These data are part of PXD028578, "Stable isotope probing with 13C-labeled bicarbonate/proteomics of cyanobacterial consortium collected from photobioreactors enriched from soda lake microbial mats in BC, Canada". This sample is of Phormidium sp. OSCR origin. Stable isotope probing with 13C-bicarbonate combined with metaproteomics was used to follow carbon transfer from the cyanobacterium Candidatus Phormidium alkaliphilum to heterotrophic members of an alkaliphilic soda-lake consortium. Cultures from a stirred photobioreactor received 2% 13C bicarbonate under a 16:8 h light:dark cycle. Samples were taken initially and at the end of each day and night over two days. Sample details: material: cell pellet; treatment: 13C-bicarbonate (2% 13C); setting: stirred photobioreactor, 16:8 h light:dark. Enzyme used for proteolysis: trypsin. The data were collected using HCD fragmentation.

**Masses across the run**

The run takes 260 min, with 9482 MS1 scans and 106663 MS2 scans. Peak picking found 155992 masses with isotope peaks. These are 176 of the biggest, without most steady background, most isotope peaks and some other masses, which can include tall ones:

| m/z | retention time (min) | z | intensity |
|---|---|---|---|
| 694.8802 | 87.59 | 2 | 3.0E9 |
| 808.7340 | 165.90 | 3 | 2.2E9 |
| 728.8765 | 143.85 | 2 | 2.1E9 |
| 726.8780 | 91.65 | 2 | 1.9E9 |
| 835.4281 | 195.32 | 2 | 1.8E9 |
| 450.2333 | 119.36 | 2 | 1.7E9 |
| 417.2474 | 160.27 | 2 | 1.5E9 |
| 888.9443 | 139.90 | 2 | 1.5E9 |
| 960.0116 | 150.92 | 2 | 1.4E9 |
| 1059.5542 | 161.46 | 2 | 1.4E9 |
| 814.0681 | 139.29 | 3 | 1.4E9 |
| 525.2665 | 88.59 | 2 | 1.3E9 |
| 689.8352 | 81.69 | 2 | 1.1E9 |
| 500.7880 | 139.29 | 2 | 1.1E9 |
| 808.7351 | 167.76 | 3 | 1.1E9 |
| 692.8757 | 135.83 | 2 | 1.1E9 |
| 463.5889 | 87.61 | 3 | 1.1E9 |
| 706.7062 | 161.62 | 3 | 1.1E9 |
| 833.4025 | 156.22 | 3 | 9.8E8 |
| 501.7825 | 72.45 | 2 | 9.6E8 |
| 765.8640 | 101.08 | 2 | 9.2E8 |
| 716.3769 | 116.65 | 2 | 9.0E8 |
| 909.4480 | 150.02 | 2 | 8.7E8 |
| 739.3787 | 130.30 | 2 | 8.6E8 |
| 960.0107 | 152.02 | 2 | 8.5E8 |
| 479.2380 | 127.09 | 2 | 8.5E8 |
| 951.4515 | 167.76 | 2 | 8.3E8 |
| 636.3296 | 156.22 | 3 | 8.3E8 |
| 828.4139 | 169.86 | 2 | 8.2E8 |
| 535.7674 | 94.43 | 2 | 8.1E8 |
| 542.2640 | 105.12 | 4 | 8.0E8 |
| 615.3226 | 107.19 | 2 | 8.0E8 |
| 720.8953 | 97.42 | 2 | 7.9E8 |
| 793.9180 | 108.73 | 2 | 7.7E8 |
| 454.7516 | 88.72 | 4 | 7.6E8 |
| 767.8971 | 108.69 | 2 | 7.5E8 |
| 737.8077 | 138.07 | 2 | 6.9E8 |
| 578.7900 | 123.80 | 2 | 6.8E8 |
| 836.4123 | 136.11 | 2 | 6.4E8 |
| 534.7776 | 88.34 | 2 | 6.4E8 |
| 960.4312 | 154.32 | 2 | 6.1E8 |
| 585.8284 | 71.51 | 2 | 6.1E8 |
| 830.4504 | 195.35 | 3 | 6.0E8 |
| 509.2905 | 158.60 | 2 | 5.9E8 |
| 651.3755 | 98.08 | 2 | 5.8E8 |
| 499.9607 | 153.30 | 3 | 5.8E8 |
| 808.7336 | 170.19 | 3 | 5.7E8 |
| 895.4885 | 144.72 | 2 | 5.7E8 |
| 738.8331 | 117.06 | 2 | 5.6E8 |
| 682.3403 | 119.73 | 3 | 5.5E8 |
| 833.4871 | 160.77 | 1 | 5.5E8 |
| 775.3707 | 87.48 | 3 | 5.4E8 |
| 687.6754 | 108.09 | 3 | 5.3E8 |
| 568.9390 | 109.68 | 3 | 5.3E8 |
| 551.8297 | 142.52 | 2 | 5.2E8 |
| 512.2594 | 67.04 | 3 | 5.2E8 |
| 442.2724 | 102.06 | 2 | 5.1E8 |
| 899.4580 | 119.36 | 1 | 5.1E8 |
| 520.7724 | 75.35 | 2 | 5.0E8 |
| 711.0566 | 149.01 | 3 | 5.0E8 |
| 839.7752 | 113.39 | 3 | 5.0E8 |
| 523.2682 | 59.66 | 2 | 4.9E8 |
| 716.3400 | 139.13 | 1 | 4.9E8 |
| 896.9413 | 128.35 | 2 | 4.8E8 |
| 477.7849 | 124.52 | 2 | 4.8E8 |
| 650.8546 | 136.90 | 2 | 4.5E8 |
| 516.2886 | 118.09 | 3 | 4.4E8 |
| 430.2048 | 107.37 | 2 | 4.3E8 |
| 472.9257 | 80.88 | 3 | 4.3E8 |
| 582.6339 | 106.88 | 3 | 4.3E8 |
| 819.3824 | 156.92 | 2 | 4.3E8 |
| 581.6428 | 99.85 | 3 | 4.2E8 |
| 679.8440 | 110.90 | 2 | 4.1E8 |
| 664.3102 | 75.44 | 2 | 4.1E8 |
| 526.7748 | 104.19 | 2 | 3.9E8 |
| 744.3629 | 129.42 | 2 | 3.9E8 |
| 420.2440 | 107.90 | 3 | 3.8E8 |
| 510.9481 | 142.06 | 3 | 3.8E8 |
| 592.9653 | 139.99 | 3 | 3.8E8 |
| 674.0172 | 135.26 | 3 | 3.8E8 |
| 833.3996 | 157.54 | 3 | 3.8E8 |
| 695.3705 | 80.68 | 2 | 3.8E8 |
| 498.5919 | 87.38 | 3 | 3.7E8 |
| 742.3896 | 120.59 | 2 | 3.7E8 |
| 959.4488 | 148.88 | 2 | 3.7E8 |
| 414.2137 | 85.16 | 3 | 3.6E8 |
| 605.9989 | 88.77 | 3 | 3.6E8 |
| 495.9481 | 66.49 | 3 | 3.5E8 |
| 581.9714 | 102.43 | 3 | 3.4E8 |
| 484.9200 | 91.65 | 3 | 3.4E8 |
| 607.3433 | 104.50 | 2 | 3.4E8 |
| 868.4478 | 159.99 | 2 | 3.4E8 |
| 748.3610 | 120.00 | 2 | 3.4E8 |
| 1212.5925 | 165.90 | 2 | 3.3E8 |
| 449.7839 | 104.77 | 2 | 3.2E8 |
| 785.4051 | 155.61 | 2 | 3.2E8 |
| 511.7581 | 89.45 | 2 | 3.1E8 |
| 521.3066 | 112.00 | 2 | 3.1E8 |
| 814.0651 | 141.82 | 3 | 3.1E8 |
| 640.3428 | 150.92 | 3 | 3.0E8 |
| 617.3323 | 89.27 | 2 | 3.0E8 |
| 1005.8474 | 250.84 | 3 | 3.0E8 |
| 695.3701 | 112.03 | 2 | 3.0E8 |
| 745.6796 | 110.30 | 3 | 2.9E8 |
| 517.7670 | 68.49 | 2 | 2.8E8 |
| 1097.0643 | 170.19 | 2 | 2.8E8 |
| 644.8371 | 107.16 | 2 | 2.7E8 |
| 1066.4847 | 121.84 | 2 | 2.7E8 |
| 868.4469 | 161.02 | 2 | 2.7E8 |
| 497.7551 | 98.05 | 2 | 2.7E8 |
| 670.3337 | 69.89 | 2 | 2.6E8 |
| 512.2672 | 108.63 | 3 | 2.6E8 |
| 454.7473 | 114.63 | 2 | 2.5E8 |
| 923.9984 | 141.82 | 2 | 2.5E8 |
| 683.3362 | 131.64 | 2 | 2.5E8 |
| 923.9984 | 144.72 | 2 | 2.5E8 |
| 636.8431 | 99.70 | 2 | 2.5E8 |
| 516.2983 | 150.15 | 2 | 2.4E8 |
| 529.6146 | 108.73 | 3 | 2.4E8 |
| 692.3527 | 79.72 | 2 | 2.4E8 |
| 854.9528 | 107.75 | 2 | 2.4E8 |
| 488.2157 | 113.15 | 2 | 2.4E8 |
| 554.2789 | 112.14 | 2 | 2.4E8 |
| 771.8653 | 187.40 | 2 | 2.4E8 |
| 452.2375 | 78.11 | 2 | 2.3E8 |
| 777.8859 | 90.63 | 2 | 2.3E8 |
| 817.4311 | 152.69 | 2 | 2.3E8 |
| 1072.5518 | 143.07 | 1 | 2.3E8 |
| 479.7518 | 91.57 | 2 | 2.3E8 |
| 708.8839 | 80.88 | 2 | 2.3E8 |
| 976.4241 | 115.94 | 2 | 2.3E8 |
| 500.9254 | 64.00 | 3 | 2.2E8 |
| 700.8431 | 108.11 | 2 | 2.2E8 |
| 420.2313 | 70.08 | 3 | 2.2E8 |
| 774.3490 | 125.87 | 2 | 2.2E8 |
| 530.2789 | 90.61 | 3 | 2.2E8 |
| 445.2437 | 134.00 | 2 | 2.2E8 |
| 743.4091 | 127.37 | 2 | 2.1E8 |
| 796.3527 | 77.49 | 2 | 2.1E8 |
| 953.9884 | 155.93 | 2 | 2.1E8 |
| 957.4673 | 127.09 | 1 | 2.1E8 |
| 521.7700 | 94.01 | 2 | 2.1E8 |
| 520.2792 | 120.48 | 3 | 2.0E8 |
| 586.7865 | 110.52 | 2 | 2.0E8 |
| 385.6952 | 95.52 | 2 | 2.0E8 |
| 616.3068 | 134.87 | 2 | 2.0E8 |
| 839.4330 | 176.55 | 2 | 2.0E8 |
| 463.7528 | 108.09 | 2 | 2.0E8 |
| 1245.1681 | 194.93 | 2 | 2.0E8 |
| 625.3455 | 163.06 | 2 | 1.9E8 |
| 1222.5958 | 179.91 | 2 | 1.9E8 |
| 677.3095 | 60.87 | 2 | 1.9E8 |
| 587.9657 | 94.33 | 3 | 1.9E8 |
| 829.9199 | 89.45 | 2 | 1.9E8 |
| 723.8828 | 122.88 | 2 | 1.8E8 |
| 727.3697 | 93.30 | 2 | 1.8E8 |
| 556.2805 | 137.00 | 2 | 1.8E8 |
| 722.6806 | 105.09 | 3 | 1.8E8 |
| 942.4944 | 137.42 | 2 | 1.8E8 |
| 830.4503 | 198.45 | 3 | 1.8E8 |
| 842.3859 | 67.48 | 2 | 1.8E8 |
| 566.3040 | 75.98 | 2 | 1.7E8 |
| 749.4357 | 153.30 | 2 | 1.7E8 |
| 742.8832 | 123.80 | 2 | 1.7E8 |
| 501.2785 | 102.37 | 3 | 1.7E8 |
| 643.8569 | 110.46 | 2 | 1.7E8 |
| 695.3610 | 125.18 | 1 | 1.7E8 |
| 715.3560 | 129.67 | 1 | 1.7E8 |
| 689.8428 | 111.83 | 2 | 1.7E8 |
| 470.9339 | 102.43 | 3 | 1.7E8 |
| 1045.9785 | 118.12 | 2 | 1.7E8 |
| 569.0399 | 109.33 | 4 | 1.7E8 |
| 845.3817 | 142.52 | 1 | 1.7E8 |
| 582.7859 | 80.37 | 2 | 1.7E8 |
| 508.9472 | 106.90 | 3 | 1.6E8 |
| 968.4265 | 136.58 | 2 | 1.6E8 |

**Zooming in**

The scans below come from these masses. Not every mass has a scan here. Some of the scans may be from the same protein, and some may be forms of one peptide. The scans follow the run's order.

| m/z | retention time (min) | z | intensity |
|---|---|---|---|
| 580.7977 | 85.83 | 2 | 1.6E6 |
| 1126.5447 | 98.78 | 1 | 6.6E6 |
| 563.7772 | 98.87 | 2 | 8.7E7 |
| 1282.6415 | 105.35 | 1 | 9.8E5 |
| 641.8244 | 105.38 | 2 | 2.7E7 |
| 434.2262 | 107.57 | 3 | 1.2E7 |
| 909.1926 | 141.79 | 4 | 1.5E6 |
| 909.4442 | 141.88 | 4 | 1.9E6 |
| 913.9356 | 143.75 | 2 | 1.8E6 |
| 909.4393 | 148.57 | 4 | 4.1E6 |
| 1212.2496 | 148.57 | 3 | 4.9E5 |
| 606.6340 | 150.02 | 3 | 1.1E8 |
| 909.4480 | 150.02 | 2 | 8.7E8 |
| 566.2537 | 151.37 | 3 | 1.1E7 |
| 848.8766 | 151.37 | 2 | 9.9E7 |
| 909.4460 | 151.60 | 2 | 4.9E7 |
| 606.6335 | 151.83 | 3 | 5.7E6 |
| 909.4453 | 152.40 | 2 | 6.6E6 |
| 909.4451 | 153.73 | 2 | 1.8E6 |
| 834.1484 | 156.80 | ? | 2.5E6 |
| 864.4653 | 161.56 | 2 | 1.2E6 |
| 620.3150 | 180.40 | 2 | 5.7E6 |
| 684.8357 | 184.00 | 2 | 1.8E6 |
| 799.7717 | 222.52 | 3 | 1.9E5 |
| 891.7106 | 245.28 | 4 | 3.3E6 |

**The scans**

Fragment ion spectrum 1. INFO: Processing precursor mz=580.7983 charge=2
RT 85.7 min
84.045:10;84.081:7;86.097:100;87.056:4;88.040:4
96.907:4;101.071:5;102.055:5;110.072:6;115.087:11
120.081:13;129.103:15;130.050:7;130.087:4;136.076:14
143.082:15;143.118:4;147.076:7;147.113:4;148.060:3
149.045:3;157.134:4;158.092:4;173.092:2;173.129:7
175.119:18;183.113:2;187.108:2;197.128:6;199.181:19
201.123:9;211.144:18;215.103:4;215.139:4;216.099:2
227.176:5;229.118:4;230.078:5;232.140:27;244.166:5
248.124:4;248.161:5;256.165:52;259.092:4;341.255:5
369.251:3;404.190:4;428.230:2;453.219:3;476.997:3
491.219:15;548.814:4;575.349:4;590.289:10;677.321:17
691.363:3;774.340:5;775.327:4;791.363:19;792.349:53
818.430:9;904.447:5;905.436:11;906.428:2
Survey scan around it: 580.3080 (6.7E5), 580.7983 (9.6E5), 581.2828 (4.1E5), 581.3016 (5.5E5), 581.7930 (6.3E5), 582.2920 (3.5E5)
Peaks accounted for: 86.097 (imm(L/I)), 88.040 (imm(D)), 115.087 (a2), 143.082 (b2), 158.092 (y1-NH3), 175.119 (y1), 187.108 (int. SV), 199.181 (int. LI-CO), 201.123 (int. IN(+0.98)-CO), 227.176 (int. LI), 229.118 (int. IN(+0.98)), 230.078 (int. GDG), 232.140 (y2), 256.165 (b3), 341.255 (a4), 369.251 (b4), 404.190 (y4), 453.219 (y9²⁺), 491.219 (y5), 590.289 (y6), 677.321 (y7), 774.340 (y8-H2O), 775.327 (y8-NH3), 792.349 (y8), 905.436 (y9)
Matches: {"AALIN(+0.98)SVSGDGR": 0.99}

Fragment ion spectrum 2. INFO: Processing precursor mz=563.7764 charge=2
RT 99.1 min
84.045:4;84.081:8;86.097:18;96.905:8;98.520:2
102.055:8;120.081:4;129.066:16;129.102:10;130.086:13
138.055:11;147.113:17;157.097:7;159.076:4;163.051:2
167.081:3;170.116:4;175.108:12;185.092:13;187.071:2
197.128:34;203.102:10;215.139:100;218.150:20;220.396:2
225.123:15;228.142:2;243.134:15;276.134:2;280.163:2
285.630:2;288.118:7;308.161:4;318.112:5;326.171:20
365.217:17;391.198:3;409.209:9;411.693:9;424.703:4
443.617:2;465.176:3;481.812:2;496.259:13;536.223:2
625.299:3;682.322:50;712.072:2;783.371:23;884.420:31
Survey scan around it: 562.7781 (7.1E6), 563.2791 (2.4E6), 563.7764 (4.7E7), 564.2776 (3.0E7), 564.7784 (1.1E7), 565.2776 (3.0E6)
Peaks accounted for: 84.045 (imm(E-H2O)), 84.081 (imm(K-NH3)), 86.097 (imm(L/I)), 102.055 (a1), 120.081 (imm(F)), 129.102 (y1-H2O), 130.086 (y1-NH3), 147.113 (y1), 159.076 (int. TG), 175.108 (int. TT-CO), 185.092 (int. TT-H2O), 187.071 (int. GE), 203.102 (int. TT), 215.139 (a2), 218.150 (y2), 225.123 (b2-H2O), 243.134 (b2), 288.118 (int. TGE), 318.112 (int. GEM), 326.171 (b3-H2O), 365.217 (y3), 465.176 (int. GEMF), 496.259 (y4), 625.299 (y5), 682.322 (y6), 783.371 (y7), 884.420 (y8)
Matches: {"EITTGEMFAK": 0.99}
Protein: Photosystem I reaction center subunit III (Osc7112_0987, K9VBR0, Phormidium nigroviride)

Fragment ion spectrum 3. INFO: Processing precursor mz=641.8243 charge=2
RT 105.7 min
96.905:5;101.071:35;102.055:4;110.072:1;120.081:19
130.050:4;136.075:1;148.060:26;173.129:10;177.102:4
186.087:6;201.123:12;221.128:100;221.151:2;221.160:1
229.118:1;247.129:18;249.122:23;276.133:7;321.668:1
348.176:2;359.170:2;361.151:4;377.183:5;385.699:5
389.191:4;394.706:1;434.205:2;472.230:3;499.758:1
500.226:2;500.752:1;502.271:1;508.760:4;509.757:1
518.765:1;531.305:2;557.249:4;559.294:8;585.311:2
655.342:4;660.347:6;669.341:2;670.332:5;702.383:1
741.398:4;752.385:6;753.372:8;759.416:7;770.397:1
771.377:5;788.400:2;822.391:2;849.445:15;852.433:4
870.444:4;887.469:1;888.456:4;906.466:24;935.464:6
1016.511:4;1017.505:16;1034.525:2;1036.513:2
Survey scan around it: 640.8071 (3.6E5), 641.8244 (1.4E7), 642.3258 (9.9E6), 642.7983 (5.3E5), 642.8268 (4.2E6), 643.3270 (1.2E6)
Peaks accounted for: 101.071 (imm(Q)), 102.055 (imm(E)), 110.072 (imm(H)), 120.081 (imm(F)), 130.050 (y1-H2O), 148.060 (y1), 173.129 (int. TV-CO), 186.087 (int. QG), 201.123 (int. TV), 221.128 (a2), 229.118 (y2-H2O), 247.129 (y2), 249.122 (b2), 276.133 (int. FQ), 348.176 (y3), 359.170 (b3-H2O), 377.183 (b3), 389.191 (int. GPPH), 434.205 (b4), 508.760 (y10-H2O²⁺), 509.757 (b10-H2O²⁺), 518.765 (b10²⁺), 559.294 (b11-H2O²⁺), 655.342 (y6), 752.385 (y7), 822.391 (b8), 849.445 (y8), 888.456 (y9-H2O), 906.466 (y9), 935.464 (b9), 1016.511 (y10-H2O), 1017.505 (y10-NH3), 1034.525 (y10), 1036.513 (b10)
Matches: {"TFQGPPHGITVE": 0.99}
Protein: Ribulose bisphosphate carboxylase large chain (cbbL, K9VPY5, Phormidium nigroviride)

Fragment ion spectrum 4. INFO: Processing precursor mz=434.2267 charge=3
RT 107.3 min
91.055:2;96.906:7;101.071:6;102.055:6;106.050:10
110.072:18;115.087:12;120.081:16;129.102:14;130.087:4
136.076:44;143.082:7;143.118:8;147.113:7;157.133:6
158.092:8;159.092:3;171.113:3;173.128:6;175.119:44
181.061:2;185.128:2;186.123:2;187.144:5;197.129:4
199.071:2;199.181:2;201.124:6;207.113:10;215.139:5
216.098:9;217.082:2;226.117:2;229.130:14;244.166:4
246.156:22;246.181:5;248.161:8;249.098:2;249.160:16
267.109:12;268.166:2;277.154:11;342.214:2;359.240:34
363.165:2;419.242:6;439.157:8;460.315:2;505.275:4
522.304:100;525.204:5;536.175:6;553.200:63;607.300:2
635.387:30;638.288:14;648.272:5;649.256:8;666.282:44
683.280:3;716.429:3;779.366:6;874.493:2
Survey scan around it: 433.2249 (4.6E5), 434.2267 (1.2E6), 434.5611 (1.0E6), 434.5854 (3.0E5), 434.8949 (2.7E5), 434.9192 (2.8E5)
Peaks accounted for: 102.055 (imm(E)), 110.072 (imm(H)), 136.076 (imm(Y)), 157.133 (int. LA-CO), 158.092 (y1-NH3), 175.119 (y1), 185.128 (int. LA), 229.130 (y2-NH3), 246.156 (y2), 249.098 (b2-H2O), 249.160 (int. LY-CO), 267.109 (b2), 277.154 (int. LY), 342.214 (y3-NH3), 359.240 (y3), 439.157 (b4), 505.275 (y4-NH3), 522.304 (y4), 525.204 (a5), 536.175 (b5-NH3), 553.200 (b5), 635.387 (y5), 638.288 (a6), 648.272 (b6-H2O), 649.256 (b6-NH3), 666.282 (b6), 779.366 (b7)
Matches: {"HEGDNLLYLAR": 0.99}

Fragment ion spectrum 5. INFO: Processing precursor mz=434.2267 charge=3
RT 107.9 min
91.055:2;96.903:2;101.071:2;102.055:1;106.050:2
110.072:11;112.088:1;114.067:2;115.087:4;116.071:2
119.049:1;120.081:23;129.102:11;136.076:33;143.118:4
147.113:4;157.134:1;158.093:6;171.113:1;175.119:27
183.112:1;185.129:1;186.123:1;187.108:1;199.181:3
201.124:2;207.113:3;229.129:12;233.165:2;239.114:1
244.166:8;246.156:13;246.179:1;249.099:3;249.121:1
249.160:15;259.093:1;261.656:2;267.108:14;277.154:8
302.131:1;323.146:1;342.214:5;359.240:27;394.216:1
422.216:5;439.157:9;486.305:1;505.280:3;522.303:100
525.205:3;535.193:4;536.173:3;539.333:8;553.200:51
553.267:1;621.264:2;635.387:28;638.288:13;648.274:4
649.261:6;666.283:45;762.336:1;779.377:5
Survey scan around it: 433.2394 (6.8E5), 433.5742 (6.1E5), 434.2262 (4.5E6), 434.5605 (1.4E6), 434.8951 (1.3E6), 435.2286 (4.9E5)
Same precursor as scan 4. Shared peaks include that scan's b4, b5, b6, y1, y2, y3, y4 and y5.
Peaks accounted for: 102.055 (imm(E)), 110.072 (imm(H)), 112.088 (imm(R-NH3)), 136.076 (imm(Y)), 157.134 (int. LA-CO), 158.093 (y1-NH3), 175.119 (y1), 185.129 (int. LA), 229.129 (y2-NH3), 239.114 (a2), 246.156 (y2), 249.099 (b2-H2O), 249.160 (int. LY-CO), 261.656 (y4²⁺), 267.108 (b2), 277.154 (int. LY), 342.214 (y3-NH3), 359.240 (y3), 439.157 (b4), 505.280 (y4-NH3), 522.303 (y4), 525.205 (a5), 535.193 (b5-H2O), 536.173 (b5-NH3), 553.200 (b5), 635.387 (y5), 638.288 (a6), 648.274 (b6-H2O), 649.261 (b6-NH3), 666.283 (b6), 762.336 (b7-NH3)
Matches: {"HEGDNLLYLAR": 0.99}

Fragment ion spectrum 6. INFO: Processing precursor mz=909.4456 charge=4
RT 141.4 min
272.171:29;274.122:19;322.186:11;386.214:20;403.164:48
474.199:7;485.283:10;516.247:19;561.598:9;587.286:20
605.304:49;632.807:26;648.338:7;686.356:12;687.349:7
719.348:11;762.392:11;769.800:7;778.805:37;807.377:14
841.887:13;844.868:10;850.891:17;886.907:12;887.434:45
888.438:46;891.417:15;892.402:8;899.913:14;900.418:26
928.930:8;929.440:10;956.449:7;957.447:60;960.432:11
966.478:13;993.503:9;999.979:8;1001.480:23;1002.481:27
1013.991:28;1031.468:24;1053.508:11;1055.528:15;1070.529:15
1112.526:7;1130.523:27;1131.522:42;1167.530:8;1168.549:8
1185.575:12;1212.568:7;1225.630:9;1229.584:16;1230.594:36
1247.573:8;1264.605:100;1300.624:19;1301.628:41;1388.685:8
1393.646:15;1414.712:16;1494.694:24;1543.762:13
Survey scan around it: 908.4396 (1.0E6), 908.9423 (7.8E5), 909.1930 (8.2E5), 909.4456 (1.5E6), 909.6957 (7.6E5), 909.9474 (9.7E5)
Peaks accounted for: 272.171 (y2), 386.214 (y3), 485.283 (y4), 632.807 (y11²⁺), 762.392 (y6), 807.377 (b15²⁺), 841.887 (b16-H2O²⁺), 850.891 (b16²⁺), 891.417 (b17-H2O²⁺), 900.418 (b17²⁺), 928.930 (b18²⁺), 957.447 (b19²⁺), 960.432 (b8), 966.478 (y8), 1013.991 (b20²⁺), 1031.468 (b9), 1053.508 (y9), 1070.529 (b21²⁺), 1112.526 (y31³⁺), 1185.575 (b23²⁺), 1247.573 (y11-NH3), 1264.605 (y11), 1393.646 (y12), 1494.694 (y13)
Matches: {"RAAEYMTHAPNGSINSVGGIITEPNSGFNYVNPR via the M+1 peak": 0.99}

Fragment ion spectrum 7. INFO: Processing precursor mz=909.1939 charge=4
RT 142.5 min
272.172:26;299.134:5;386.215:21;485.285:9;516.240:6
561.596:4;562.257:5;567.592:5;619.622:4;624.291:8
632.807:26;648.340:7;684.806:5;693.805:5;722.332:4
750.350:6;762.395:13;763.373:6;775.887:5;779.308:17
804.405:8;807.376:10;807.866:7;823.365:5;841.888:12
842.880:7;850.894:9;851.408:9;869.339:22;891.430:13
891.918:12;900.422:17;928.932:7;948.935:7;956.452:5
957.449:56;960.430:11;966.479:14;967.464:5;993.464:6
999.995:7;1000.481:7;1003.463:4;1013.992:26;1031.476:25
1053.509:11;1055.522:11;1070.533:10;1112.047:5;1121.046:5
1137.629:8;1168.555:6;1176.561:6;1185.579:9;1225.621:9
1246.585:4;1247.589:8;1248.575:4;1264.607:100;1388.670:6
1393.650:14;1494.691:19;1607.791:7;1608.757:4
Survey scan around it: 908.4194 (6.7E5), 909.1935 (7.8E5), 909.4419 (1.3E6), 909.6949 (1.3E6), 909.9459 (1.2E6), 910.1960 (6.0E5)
Peaks accounted for: 272.172 (y2), 299.134 (int. PNS), 386.215 (y3), 485.285 (y4), 516.240 (b9²⁺), 567.592 (b16³⁺), 619.622 (b18³⁺), 624.291 (y11-NH3²⁺), 632.807 (y11²⁺), 648.340 (y5), 684.806 (b13-H2O²⁺), 693.805 (b13²⁺), 722.332 (b6), 750.350 (b14²⁺), 762.395 (y6), 804.405 (y14²⁺), 807.376 (b15²⁺), 823.365 (b7), 841.888 (b16-H2O²⁺), 850.894 (b16²⁺), 891.430 (b17-H2O²⁺), 891.918 (b17-NH3²⁺), 900.422 (b17²⁺), 928.932 (b18²⁺), 948.935 (b19-NH3²⁺), 957.449 (b19²⁺), 960.430 (b8), 966.479 (y8), 1013.992 (b20²⁺), 1031.476 (b9), 1053.509 (y9), 1070.533 (b21²⁺), 1112.047 (b22-H2O²⁺), 1121.046 (b22²⁺), 1176.561 (b23-H2O²⁺), 1185.579 (b23²⁺), 1246.585 (y11-H2O), 1247.589 (y11-NH3), 1264.607 (y11), 1393.650 (y12), 1494.691 (y13), 1607.791 (y14)
Matches: {"RAAEYMTHAPNGSINSVGGIITEPNSGFNYVNPR": 0.99}

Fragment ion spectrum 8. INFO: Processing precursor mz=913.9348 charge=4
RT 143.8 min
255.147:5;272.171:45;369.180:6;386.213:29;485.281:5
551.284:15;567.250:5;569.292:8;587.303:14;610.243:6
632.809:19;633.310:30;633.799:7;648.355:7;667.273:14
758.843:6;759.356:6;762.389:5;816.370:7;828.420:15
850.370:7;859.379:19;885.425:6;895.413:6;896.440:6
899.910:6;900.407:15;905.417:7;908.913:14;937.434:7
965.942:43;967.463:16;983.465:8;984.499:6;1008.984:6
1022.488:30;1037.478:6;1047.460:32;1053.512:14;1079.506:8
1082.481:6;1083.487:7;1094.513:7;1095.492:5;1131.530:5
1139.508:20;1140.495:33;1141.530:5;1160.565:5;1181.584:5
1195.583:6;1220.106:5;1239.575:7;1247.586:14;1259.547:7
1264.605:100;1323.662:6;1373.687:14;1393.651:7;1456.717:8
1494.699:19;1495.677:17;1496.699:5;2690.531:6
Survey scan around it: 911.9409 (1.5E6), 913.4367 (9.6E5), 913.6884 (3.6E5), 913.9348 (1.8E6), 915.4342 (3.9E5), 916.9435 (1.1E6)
Peaks accounted for: 255.147 (y2-NH3), 272.171 (y2), 386.213 (y3), 485.281 (y4), 632.809 (y11²⁺), 633.310 (y11²⁺ 13C), 648.355 (y5), 758.843 (b14²⁺), 762.389 (y6), 850.370 (b16-H2O²⁺), 859.379 (b16²⁺), 899.910 (b17-H2O²⁺), 900.407 (b17-NH3²⁺), 908.913 (b17²⁺), 937.434 (b18²⁺), 965.942 (b19²⁺), 983.465 (b9-CH4SO), 1022.488 (b20²⁺), 1047.460 (b9), 1053.512 (y9), 1247.586 (y11-NH3), 1259.547 (b11), 1264.605 (y11), 1393.651 (y12), 1494.699 (y13)
Matches: {"RAAEYM(+15.99)THAPN(+0.98)GSINSVGGIITEPNSGFNYVNPR via the M+2 peak": 0.90}

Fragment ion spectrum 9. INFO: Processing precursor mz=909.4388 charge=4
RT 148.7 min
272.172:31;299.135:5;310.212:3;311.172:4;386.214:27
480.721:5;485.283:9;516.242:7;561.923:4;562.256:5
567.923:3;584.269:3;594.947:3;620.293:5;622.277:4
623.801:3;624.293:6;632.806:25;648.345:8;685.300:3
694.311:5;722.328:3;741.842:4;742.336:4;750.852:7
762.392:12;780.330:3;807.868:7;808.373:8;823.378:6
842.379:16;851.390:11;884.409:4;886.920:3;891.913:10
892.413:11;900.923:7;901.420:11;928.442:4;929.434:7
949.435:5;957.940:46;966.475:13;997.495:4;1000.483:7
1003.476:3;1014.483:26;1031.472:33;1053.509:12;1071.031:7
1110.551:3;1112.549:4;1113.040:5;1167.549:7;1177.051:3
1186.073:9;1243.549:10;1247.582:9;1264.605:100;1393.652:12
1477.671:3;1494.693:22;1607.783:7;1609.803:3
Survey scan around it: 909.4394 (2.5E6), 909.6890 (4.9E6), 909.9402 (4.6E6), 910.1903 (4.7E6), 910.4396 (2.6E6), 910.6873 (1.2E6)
Relative to scan 7, the neutral mass is about 0.98 Da heavier. Shared peaks include that scan's y6, y8, y9, y11, y11²⁺, y12, y13 and y14. Moved by the same mass, divided by the ion's charge: that scan's b13²⁺ to 694.311, b14²⁺ to 750.852, b15²⁺ to 807.868, b16²⁺ to 851.390, b16³⁺ to 567.923.
Peaks accounted for: 272.172 (y2), 299.135 (int. PNS), 311.172 (int. VNP), 386.214 (y3), 480.721 (b8²⁺), 485.283 (y4), 516.242 (b9²⁺), 567.923 (b16³⁺), 584.269 (int. PN(+0.98)GSIN), 622.277 (b11²⁺), 623.801 (y11-H2O²⁺), 624.293 (y11-NH3²⁺), 632.806 (y11²⁺), 648.345 (y5), 685.300 (b13-H2O²⁺), 694.311 (b13²⁺), 722.328 (b6), 741.842 (b14-H2O²⁺), 742.336 (b14-NH3²⁺), 750.852 (b14²⁺), 762.392 (y6), 807.868 (b15²⁺), 808.373 (b15²⁺ 13C), 823.378 (b7), 842.379 (b16-H2O²⁺), 851.390 (b16²⁺), 891.913 (b17-H2O²⁺), 892.413 (b17-NH3²⁺), 900.923 (b17²⁺), 901.420 (b17²⁺ 13C), 929.434 (b18²⁺), 957.940 (b19²⁺), 966.475 (y8), 1003.476 (a9), 1014.483 (b20²⁺), 1031.472 (b9), 1053.509 (y9), 1071.031 (b21²⁺), 1112.549 (b22-H2O²⁺), 1113.040 (b22-NH3²⁺), 1167.549 (y10), 1177.051 (b23-H2O²⁺), 1186.073 (b23²⁺), 1243.549 (b11), 1247.582 (y11-NH3), 1264.605 (y11), 1393.652 (y12), 1477.671 (y13-NH3), 1494.693 (y13), 1607.783 (y14)
Matches: {"RAAEYMTHAPN(+0.98)GSINSVGGIITEPNSGFNYVNPR": 0.98}

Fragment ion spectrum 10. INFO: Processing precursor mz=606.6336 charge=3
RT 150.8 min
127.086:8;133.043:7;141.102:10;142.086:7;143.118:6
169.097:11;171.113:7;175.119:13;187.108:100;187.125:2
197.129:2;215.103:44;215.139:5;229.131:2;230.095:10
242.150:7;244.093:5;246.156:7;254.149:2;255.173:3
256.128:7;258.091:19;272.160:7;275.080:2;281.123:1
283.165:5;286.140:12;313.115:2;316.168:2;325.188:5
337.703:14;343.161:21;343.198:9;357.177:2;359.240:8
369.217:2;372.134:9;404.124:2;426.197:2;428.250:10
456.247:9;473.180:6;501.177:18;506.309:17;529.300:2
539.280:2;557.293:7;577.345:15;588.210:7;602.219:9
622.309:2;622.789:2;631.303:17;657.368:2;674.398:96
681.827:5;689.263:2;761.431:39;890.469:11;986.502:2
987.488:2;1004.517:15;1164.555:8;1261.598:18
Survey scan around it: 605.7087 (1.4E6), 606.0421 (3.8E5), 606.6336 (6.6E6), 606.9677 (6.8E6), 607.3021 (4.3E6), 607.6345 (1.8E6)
Peaks accounted for: 133.043 (imm(C(cam))), 141.102 (int. PA-CO), 143.118 (int. VA-CO), 169.097 (int. PA), 171.113 (int. VA), 175.119 (y1), 187.108 (a2), 197.129 (int. LT-H2O), 215.103 (b2), 215.139 (int. LT), 229.131 (y2-NH3), 230.095 (int. PC(+57.02)-CO), 242.150 (int. AGL), 244.093 (int. NE), 246.156 (y2), 254.149 (int. GLT-H2O), 256.128 (int. SPA), 258.091 (int. PC(+57.02)), 272.160 (int. GLT), 275.080 (int. C(+57.02)N), 286.140 (b3), 316.168 (int. PAF), 337.703 (y6²⁺), 343.161 (b4), 343.198 (int. AGLT), 359.240 (y3), 372.134 (int. PC(+57.02)N), 404.124 (int. C(+57.02)NE), 428.250 (a5), 456.247 (b5), 473.180 (int. TPC(+57.02)N), 501.177 (int. PC(+57.02)NE), 506.309 (y4), 529.300 (a6), 539.280 (b6-H2O), 557.293 (b6), 577.345 (y5), 588.210 (int. PC(+57.02)NES), 622.789 (y11-NH3²⁺), 631.303 (y11²⁺), 657.368 (y6-NH3), 674.398 (y6), 681.827 (y12²⁺), 761.431 (y7), 890.469 (y8), 986.502 (y9-H2O), 987.488 (y9-NH3), 1004.517 (y9), 1164.555 (y10), 1261.598 (y11)
Matches: {"DVAGLTPC(+57.02)NESPAFIAR": 0.99}

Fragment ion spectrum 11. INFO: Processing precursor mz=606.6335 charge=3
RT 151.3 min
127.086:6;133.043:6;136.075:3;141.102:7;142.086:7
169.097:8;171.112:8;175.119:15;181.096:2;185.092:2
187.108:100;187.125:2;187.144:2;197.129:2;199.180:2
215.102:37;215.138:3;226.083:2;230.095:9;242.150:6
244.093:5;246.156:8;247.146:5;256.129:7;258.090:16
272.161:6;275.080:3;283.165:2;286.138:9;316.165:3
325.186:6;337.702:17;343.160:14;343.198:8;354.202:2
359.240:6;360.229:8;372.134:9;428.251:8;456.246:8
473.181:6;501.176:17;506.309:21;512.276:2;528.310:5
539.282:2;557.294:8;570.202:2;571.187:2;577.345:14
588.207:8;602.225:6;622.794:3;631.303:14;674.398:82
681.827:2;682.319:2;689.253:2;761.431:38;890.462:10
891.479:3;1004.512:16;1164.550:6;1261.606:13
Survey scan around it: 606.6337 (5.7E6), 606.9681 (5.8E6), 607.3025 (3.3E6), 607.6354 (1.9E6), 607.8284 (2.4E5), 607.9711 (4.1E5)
Same precursor as scan 10. The peaks in common include scan 10's y6, y6²⁺, y7, y9, y10, y11, y11²⁺ and y12²⁺.
Peaks accounted for: 133.043 (imm(C(cam))), 141.102 (int. PA-CO), 169.097 (int. PA), 171.112 (int. VA), 175.119 (y1), 185.092 (int. SP), 187.108 (a2), 187.144 (int. LT-CO), 197.129 (int. LT-H2O), 215.102 (b2), 215.138 (int. LT), 226.083 (int. NE-H2O), 230.095 (int. PC(+57.02)-CO), 242.150 (int. AGL), 244.093 (int. NE), 246.156 (y2), 256.129 (int. SPA), 258.090 (int. PC(+57.02)), 272.161 (int. GLT), 275.080 (int. C(+57.02)N), 286.138 (b3), 316.165 (int. PAF), 337.702 (y6²⁺), 343.160 (b4), 343.198 (int. AGLT), 359.240 (y3), 372.134 (int. PC(+57.02)N), 428.251 (a5), 456.246 (b5), 473.181 (int. TPC(+57.02)N), 501.176 (int. PC(+57.02)NE), 506.309 (y4), 539.282 (b6-H2O), 557.294 (b6), 577.345 (y5), 588.207 (int. PC(+57.02)NES), 622.794 (y11-NH3²⁺), 631.303 (y11²⁺), 674.398 (y6), 681.827 (y12²⁺), 761.431 (y7), 1004.512 (y9), 1164.550 (y10), 1261.606 (y11)
Matches: {"DVAGLTPC(+57.02)NESPAFIAR": 0.99}

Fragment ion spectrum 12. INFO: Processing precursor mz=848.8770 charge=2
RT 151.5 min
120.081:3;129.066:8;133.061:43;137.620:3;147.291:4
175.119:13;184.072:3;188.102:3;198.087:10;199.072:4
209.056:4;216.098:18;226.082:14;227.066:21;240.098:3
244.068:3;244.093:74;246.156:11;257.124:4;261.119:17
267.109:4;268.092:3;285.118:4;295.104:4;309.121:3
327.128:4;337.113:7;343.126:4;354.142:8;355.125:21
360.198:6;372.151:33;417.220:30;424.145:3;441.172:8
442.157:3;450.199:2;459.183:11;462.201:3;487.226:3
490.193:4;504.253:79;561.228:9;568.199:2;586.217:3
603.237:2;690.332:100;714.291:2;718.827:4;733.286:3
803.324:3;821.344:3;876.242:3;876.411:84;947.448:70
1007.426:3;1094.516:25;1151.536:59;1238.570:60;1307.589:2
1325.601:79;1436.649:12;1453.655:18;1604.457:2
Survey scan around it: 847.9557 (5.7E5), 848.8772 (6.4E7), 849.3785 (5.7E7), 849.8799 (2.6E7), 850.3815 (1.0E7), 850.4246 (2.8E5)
Peaks accounted for: 120.081 (imm(F)), 175.119 (y1), 216.098 (a2), 226.082 (b2-H2O), 227.066 (b2-NH3), 244.093 (b2), 246.156 (y2), 257.124 (int. QQ), 354.142 (b3-H2O), 355.125 (b3-NH3), 360.198 (y3), 372.151 (b3), 417.220 (y4), 441.172 (b4-H2O), 442.157 (b4-NH3), 459.183 (b4), 487.226 (y5-NH3), 504.253 (y5), 603.237 (b6), 690.332 (y6), 718.827 (y13-NH3²⁺), 803.324 (b8-H2O), 821.344 (b8), 876.411 (y7), 947.448 (y8), 1007.426 (b9), 1094.516 (y9), 1151.536 (y10), 1238.570 (y11), 1307.589 (y12-H2O), 1325.601 (y12), 1453.655 (y13)
Matches: {"DQQSSGFAWWSGNAR": 0.99}

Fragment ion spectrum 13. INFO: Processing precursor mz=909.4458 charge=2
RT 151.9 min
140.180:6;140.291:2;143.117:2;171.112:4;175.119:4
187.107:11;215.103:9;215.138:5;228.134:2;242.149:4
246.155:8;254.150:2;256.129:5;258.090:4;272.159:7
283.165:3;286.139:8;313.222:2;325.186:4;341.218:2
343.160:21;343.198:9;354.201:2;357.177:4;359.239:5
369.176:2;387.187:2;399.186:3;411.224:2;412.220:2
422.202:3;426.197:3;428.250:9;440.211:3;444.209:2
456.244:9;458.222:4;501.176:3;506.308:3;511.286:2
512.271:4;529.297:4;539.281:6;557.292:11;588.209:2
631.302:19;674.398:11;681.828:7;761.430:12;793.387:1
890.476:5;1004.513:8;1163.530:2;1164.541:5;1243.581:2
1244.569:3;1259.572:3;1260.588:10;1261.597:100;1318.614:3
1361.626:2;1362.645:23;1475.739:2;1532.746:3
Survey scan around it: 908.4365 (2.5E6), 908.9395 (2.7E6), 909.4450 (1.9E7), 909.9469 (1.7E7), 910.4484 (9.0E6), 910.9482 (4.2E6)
The same neutral mass as scan 11, in a different charge state. Shared peaks include that scan's y4, y6, y7, y9, y10, y11, y11²⁺ and y12²⁺.
Peaks accounted for: 143.117 (int. VA-CO), 171.112 (int. VA), 175.119 (y1), 187.107 (a2), 215.103 (b2), 215.138 (int. LT), 228.134 (int. VAG), 242.149 (int. AGL), 246.155 (y2), 254.150 (int. GLT-H2O), 256.129 (int. SPA), 258.090 (int. PC(+57.02)), 272.159 (int. GLT), 286.139 (b3), 341.218 (int. VAGL), 343.160 (b4), 343.198 (int. AGLT), 359.239 (y3), 428.250 (a5), 456.244 (b5), 501.176 (int. PC(+57.02)NE), 506.308 (y4), 529.297 (a6), 539.281 (b6-H2O), 557.292 (b6), 588.209 (int. PC(+57.02)NES), 631.302 (y11²⁺), 674.398 (y6), 681.828 (y12²⁺), 761.430 (y7), 793.387 (y15-H2O²⁺), 890.476 (y8), 1004.513 (y9), 1164.541 (y10), 1243.581 (y11-H2O), 1244.569 (y11-NH3), 1261.597 (y11), 1362.645 (y12), 1475.739 (y13), 1532.746 (y14)
Matches: {"DVAGLTPC(+57.02)NESPAFIAR": 0.99}

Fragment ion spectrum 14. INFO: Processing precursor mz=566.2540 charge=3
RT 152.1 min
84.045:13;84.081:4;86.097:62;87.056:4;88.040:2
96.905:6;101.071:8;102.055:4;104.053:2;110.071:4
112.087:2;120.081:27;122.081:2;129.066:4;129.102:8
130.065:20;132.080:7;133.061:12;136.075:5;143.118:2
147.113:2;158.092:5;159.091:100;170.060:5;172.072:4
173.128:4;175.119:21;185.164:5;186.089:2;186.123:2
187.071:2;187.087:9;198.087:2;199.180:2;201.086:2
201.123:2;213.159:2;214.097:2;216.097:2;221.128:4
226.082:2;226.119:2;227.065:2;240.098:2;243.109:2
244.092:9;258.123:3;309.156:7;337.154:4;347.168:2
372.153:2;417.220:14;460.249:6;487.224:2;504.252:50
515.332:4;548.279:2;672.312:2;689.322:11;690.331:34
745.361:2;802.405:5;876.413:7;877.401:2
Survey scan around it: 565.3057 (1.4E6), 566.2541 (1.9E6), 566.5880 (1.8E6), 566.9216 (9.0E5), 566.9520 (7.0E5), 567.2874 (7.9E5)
The same neutral mass as scan 12, in a different charge state. The peaks in common include that scan's b2, b3, y1, y4, y5, y6 and y7.
Peaks accounted for: 84.045 (imm(Q-NH3)), 87.056 (imm(N)), 88.040 (a1), 101.071 (imm(Q)), 112.087 (imm(R-NH3)), 120.081 (imm(F)), 158.092 (y1-NH3), 159.091 (imm(W)), 175.119 (y1), 186.089 (int. NA), 216.097 (a2), 226.082 (b2-H2O), 227.065 (b2-NH3), 244.092 (b2), 258.123 (int. AW), 337.154 (y6-NH3²⁺), 372.153 (b3), 417.220 (y4), 487.224 (y5-NH3), 504.252 (y5), 690.331 (y6), 876.413 (y7)
Matches: {"DQQSSGFAWWSGNAR": 0.99}
Further peaks fit a co-eluting peptide: GNAQDVVNVINDIGDR [z=3] - 172.072 (b2), 243.109 (b3), 347.168 (y3), 460.249 (y4), 689.322 (y6), 802.405 (y7)

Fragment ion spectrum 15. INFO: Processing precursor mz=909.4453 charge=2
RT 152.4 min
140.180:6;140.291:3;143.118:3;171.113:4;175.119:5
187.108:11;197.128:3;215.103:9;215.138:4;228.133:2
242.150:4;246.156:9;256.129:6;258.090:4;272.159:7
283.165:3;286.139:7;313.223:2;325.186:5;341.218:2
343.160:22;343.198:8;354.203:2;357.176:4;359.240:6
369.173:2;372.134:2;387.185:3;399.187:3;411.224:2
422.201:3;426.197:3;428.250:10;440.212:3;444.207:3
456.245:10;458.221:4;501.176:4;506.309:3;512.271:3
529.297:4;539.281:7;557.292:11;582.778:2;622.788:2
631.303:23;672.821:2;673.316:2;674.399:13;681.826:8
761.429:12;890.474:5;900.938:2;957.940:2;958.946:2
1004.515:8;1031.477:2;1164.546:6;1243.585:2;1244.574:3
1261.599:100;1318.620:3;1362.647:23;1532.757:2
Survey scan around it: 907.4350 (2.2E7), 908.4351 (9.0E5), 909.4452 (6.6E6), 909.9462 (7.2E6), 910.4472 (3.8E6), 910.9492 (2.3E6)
Same precursor as scan 13. Shared peaks include that scan's y8, y9, y10, y11, y11²⁺, y12, y12²⁺ and y14.
Peaks accounted for: 143.118 (int. VA-CO), 171.113 (int. VA), 175.119 (y1), 187.108 (a2), 197.128 (int. LT-H2O), 215.103 (b2), 215.138 (int. LT), 228.133 (int. VAG), 242.150 (int. AGL), 246.156 (y2), 256.129 (int. SPA), 258.090 (int. PC(+57.02)), 272.159 (int. GLT), 286.139 (b3), 341.218 (int. VAGL), 343.160 (b4), 343.198 (int. AGLT), 359.240 (y3), 372.134 (int. PC(+57.02)N), 428.250 (a5), 456.245 (b5), 501.176 (int. PC(+57.02)NE), 506.309 (y4), 529.297 (a6), 539.281 (b6-H2O), 557.292 (b6), 582.778 (y10²⁺), 622.788 (y11-NH3²⁺), 631.303 (y11²⁺), 672.821 (y12-H2O²⁺), 673.316 (y12-NH3²⁺), 674.399 (y6), 681.826 (y12²⁺), 761.429 (y7), 890.474 (y8), 900.938 (parent-NH3²⁺), 1004.515 (y9), 1164.546 (y10), 1243.585 (y11-H2O), 1244.574 (y11-NH3), 1261.599 (y11), 1362.647 (y12), 1532.757 (y14)
Matches: {"DVAGLTPC(+57.02)NESPAFIAR": 0.99}

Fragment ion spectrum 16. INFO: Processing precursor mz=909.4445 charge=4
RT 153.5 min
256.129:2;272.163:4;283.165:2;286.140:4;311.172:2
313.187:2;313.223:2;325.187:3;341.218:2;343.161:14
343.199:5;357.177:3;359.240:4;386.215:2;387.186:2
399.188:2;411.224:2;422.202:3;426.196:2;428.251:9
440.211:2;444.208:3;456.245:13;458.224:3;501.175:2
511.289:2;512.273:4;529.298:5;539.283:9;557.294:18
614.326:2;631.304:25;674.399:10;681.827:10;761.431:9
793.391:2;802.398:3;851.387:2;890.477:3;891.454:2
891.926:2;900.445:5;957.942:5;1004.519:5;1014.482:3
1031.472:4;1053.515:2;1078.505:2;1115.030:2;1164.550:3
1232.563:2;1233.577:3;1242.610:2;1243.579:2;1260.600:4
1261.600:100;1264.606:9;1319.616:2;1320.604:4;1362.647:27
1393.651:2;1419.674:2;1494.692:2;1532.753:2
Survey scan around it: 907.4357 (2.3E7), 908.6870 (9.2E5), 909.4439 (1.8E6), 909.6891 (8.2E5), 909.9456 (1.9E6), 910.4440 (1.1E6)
The same precursor as scan 9, but 5 min later. Shared peaks include that scan's b16²⁺, b19²⁺, b20²⁺, y3, y9, y11, y12 and y13.
Peaks accounted for: 386.215 (y3), 851.387 (b16²⁺), 957.942 (b19²⁺), 1014.482 (b20²⁺), 1031.472 (b9), 1053.515 (y9), 1264.606 (y11), 1393.651 (y12), 1494.692 (y13)
Matches: {"RAAEYMTHAPN(+0.98)GSINSVGGIITEPNSGFNYVNPR": 0.65, "RAAEYMTHAPNGSIN(+0.98)SVGGIITEPNSGFNYVNPR": 0.15}
The fragments leave the site open.

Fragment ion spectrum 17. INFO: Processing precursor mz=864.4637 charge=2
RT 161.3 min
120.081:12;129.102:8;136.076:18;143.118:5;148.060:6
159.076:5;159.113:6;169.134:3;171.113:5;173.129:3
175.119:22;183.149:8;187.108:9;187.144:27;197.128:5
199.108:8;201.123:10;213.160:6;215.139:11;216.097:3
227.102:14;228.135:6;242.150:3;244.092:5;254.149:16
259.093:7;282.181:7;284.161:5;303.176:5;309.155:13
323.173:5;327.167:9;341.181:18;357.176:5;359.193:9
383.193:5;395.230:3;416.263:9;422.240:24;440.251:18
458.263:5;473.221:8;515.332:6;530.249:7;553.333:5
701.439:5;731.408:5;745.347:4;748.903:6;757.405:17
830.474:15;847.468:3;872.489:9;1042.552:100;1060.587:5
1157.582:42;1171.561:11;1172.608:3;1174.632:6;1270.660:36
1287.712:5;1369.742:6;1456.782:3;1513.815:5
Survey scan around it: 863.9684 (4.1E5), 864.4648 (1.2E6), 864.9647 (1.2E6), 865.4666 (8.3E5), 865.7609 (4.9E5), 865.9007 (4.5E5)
Peaks accounted for: 159.076 (b2), 159.113 (int. SV-CO), 173.129 (int. LS-CO), 175.119 (y1), 187.108 (int. SV), 187.144 (int. TL-CO), 197.128 (int. TL-H2O), 199.108 (int. PE-CO), 201.123 (int. LS), 213.160 (int. VL), 215.139 (int. TL), 227.102 (int. PE), 228.135 (int. VQ), 254.149 (b3-H2O), 259.093 (int. EE), 303.176 (y2), 341.181 (b4-H2O), 359.193 (b4), 440.251 (b5-H2O), 458.263 (b5), 553.333 (b6-H2O), 1042.552 (y9), 1157.582 (y10), 1270.660 (y11), 1369.742 (y12), 1456.782 (y13)
Matches: {"GTLSVLDPEESVVVQR": 0.99}

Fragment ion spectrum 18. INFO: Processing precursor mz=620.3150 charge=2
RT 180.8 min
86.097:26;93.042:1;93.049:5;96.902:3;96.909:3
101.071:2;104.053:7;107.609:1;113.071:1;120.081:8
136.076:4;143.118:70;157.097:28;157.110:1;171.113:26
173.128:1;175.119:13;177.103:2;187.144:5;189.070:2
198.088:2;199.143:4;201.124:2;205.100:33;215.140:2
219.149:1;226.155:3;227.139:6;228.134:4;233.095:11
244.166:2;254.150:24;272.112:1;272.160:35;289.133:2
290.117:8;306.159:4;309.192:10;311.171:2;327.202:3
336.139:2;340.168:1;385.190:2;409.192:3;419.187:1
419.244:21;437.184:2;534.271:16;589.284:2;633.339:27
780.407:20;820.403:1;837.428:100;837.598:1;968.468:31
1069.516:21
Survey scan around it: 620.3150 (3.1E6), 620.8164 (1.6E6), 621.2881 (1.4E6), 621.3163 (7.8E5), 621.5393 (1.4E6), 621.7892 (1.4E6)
Peaks accounted for: 86.097 (imm(L/I)), 104.053 (imm(M)), 120.081 (imm(F)), 143.118 (a2), 157.110 (y1-H2O), 171.113 (b2), 175.119 (y1), 187.144 (int. IT-CO), 189.070 (int. MG), 205.100 (int. TM-CO), 215.140 (int. IT), 233.095 (int. TM), 244.166 (a3), 254.150 (b3-H2O), 272.160 (b3), 289.133 (y2-NH3), 290.117 (int. TMG), 306.159 (y2), 336.139 (int. MGF), 385.190 (b4-H2O), 419.244 (y3), 437.184 (int. TMGF), 534.271 (y4), 589.284 (b6-H2O), 633.339 (y5), 780.407 (y6), 820.403 (y7-NH3), 837.428 (y7), 968.468 (y8), 1069.516 (y9)
Matches: {"GITMGFVDLMR": 0.99}
Protein: Ribulose bisphosphate carboxylase large chain (cbbL, K9VPY5, Phormidium nigroviride)

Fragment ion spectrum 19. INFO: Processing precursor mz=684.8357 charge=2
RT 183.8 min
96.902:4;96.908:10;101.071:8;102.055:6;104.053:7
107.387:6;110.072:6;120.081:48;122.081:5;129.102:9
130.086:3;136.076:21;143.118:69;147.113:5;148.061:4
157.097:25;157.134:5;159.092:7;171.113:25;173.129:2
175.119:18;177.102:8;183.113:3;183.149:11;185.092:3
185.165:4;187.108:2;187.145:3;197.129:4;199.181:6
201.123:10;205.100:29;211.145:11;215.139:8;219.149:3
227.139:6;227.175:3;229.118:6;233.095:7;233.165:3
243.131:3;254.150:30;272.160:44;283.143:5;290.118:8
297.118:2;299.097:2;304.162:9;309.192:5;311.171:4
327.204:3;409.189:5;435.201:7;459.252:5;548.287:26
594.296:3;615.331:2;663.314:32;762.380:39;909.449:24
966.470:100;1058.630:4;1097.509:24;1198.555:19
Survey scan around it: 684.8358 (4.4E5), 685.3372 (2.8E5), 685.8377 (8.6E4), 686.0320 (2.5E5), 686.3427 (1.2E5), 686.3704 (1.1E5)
Compared with scan 18, this peptide measures about 129.04 Da heavier. Recurring here: scan 18's b2 and b3. Shifted by that mass: scan 18's y1 to 304.162 (y2 here), y2 to 435.201 (y3 here), y3 to 548.287 (y4 here), y4 to 663.314 (y5 here), y5 to 762.380 (y6 here).
Peaks accounted for: 102.055 (imm(E)), 104.053 (imm(M)), 120.081 (imm(F)), 143.118 (a2), 148.061 (y1), 171.113 (b2), 187.145 (int. IT-CO), 197.129 (int. IT-H2O), 201.123 (int. DL-CO), 205.100 (int. TM-CO), 215.139 (int. IT), 229.118 (int. DL), 233.095 (int. TM), 254.150 (b3-H2O), 272.160 (b3), 290.118 (int. TMG), 304.162 (y2), 435.201 (y3), 548.287 (y4), 663.314 (y5), 762.380 (y6), 909.449 (y7), 966.470 (y8), 1097.509 (y9), 1198.555 (y10)
Matches: {"GITMGFVDLMRE": 0.99}
Protein: Ribulose bisphosphate carboxylase large chain (cbbL, K9VPY5, Phormidium nigroviride)

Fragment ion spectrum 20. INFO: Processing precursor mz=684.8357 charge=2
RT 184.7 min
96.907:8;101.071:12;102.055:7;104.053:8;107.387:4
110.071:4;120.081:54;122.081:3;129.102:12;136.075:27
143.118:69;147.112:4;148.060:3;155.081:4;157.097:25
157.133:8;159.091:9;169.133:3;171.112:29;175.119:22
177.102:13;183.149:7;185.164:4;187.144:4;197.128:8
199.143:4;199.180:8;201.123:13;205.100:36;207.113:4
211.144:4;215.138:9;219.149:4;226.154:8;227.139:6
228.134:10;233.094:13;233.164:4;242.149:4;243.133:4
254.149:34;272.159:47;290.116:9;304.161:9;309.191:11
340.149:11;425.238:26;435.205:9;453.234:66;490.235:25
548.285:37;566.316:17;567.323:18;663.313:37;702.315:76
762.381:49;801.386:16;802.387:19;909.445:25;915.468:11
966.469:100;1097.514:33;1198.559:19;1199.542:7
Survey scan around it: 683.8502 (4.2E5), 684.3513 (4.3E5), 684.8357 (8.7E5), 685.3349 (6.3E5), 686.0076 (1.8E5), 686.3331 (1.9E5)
The same precursor as scan 19. Recurring here: that scan's y3, y4, y5, y6, y7, y8, y9 and y10.
Peaks accounted for: 102.055 (imm(E)), 104.053 (imm(M)), 120.081 (imm(F)), 143.118 (a2), 148.060 (y1), 171.112 (b2), 187.144 (int. IT-CO), 197.128 (int. IT-H2O), 205.100 (int. TM-CO), 215.138 (int. IT), 233.094 (int. TM), 254.149 (b3-H2O), 272.159 (b3), 290.116 (int. TMG), 304.161 (y2), 435.205 (y3), 548.285 (y4), 663.313 (y5), 762.381 (y6), 909.445 (y7), 966.469 (y8), 1097.514 (y9), 1198.559 (y10)
Matches: {"GITMGFVDLMRE": 0.99}
Protein: Ribulose bisphosphate carboxylase large chain (cbbL, K9VPY5, Phormidium nigroviride)

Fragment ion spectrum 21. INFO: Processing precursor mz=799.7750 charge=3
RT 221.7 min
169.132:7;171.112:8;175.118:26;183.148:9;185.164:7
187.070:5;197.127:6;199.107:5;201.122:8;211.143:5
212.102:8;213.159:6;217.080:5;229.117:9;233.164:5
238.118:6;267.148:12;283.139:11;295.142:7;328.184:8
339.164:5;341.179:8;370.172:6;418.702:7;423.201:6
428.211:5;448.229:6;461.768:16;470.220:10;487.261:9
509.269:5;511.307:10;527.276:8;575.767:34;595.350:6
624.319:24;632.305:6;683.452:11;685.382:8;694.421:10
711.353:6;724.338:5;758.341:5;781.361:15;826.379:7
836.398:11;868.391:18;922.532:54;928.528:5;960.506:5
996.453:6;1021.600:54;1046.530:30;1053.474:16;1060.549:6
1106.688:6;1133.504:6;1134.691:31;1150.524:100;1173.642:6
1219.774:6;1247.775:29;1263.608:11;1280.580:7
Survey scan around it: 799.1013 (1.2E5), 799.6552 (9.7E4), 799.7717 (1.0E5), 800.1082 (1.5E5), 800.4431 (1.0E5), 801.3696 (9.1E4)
Peaks accounted for: 175.118 (y1), 183.148 (int. LP-CO), 185.164 (int. IV-CO), 201.122 (int. DL-CO), 211.143 (int. LP), 213.159 (int. IV), 229.117 (int. DL), 283.139 (int. PGQ), 328.184 (int. VLD), 370.172 (int. PGQS), 448.229 (y3), 461.768 (b8²⁺), 511.307 (b9²⁺), 575.767 (y10²⁺), 595.350 (b5), 632.305 (y11²⁺), 694.421 (b6), 724.338 (y5), 781.361 (y6), 868.391 (y7), 922.532 (b8), 996.453 (y8), 1021.600 (b9), 1053.474 (y9), 1106.688 (a10), 1133.504 (y10-NH3), 1134.691 (b10), 1150.524 (y10), 1219.774 (a11), 1247.775 (b11), 1263.608 (y11)
Matches: {"RPDLIVLDVILPGQSGFELC(+57.02)R": 0.90}

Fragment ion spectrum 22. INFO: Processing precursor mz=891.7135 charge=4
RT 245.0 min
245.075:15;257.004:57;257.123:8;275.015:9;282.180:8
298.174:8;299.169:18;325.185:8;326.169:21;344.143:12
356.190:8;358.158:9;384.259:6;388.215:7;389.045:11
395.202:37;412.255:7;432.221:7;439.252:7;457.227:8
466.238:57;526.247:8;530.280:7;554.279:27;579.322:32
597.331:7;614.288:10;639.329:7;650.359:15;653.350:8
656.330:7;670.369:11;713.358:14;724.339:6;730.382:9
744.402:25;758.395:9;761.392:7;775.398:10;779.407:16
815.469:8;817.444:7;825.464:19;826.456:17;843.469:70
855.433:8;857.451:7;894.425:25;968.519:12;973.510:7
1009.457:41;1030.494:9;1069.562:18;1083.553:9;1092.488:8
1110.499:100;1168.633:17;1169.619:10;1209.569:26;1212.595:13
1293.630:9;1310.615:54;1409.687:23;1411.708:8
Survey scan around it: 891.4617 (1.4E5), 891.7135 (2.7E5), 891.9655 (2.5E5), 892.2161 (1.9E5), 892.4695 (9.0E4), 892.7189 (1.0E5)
Peaks accounted for: 245.075 (int. DE), 299.169 (b3), 326.169 (int. VPE), 344.143 (int. DEV), 356.190 (int. QGIG), 358.158 (int. IDE), 384.259 (a4), 395.202 (y3), 412.255 (b4), 439.252 (int. PEVL), 457.227 (int. EVLD), 466.238 (y4), 554.279 (int. PEVLD), 579.322 (y5), 597.331 (b7), 650.359 (y6), 744.402 (b8), 761.392 (y7-H2O), 779.407 (y7), 815.469 (a9), 825.464 (b9-H2O), 843.469 (b9), 894.425 (y8), 1009.457 (y9), 1069.562 (b11), 1092.488 (y10-H2O), 1110.499 (y10), 1168.633 (b12), 1209.569 (y11), 1310.615 (y12), 1409.687 (y13)
Matches: {"IQGIGAGFVPEVLDTSLIDEVVTVTDDEAIAYGR via the M+1 peak": 0.99}

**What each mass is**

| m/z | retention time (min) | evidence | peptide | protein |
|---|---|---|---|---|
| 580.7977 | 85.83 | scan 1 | AALIN(+0.98)SVSGDGR | - |
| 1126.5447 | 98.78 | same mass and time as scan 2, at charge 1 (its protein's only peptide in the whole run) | EITTGEMFAK | Photosystem I reaction center subunit III (K9VBR0) (rests on one peptide) |
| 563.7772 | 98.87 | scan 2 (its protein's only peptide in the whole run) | EITTGEMFAK | Photosystem I reaction center subunit III (K9VBR0) (rests on one peptide) |
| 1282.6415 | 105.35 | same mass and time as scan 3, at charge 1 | TFQGPPHGITVE | cbbL |
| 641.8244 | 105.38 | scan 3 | TFQGPPHGITVE | cbbL |
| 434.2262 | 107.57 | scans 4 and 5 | HEGDNLLYLAR | - |
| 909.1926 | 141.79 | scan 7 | RAAEYMTHAPNGSINSVGGIITEPNSGFNYVNPR | - |
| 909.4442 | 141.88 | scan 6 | RAAEYMTHAPNGSINSVGGIITEPNSGFNYVNPR via the M+1 peak | - |
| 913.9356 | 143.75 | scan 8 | RAAEYM(+15.99)THAPN(+0.98)GSINSVGGIITEPNSGFNYVNPR via the M+2 peak | - |
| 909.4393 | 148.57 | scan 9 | RAAEYMTHAPN(+0.98)GSINSVGGIITEPNSGFNYVNPR | - |
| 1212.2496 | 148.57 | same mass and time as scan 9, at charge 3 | RAAEYMTHAPN(+0.98)GSINSVGGIITEPNSGFNYVNPR | - |
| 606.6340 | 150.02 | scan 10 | DVAGLTPC(+57.02)NESPAFIAR | - |
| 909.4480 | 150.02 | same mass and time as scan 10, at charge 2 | DVAGLTPC(+57.02)NESPAFIAR | - |
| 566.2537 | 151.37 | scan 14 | DQQSSGFAWWSGNAR | - |
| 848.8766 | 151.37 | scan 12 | DQQSSGFAWWSGNAR | - |
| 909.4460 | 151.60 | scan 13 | DVAGLTPC(+57.02)NESPAFIAR | - |
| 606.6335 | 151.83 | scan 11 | DVAGLTPC(+57.02)NESPAFIAR | - |
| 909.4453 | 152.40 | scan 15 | DVAGLTPC(+57.02)NESPAFIAR | - |
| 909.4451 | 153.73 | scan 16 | RAAEYMTHAPN(+0.98)GSINSVGGIITEPNSGFNYVNPR (uncertain) | - |
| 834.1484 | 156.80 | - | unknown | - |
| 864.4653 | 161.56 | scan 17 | GTLSVLDPEESVVVQR | - |
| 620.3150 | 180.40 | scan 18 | GITMGFVDLMR | cbbL |
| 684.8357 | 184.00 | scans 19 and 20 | GITMGFVDLMRE | cbbL |
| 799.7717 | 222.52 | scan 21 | RPDLIVLDVILPGQSGFELC(+57.02)R | - |
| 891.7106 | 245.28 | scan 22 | IQGIGAGFVPEVLDTSLIDEVVTVTDDEAIAYGR via the M+1 peak | - |

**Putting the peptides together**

- Scans 3, 18, 19 and 20: 3 peptides of Ribulose bisphosphate carboxylase large chain (cbbL, K9VPY5, Phormidium nigroviride). These scans cover residues 148-159 and 341-352 of its 476 residues.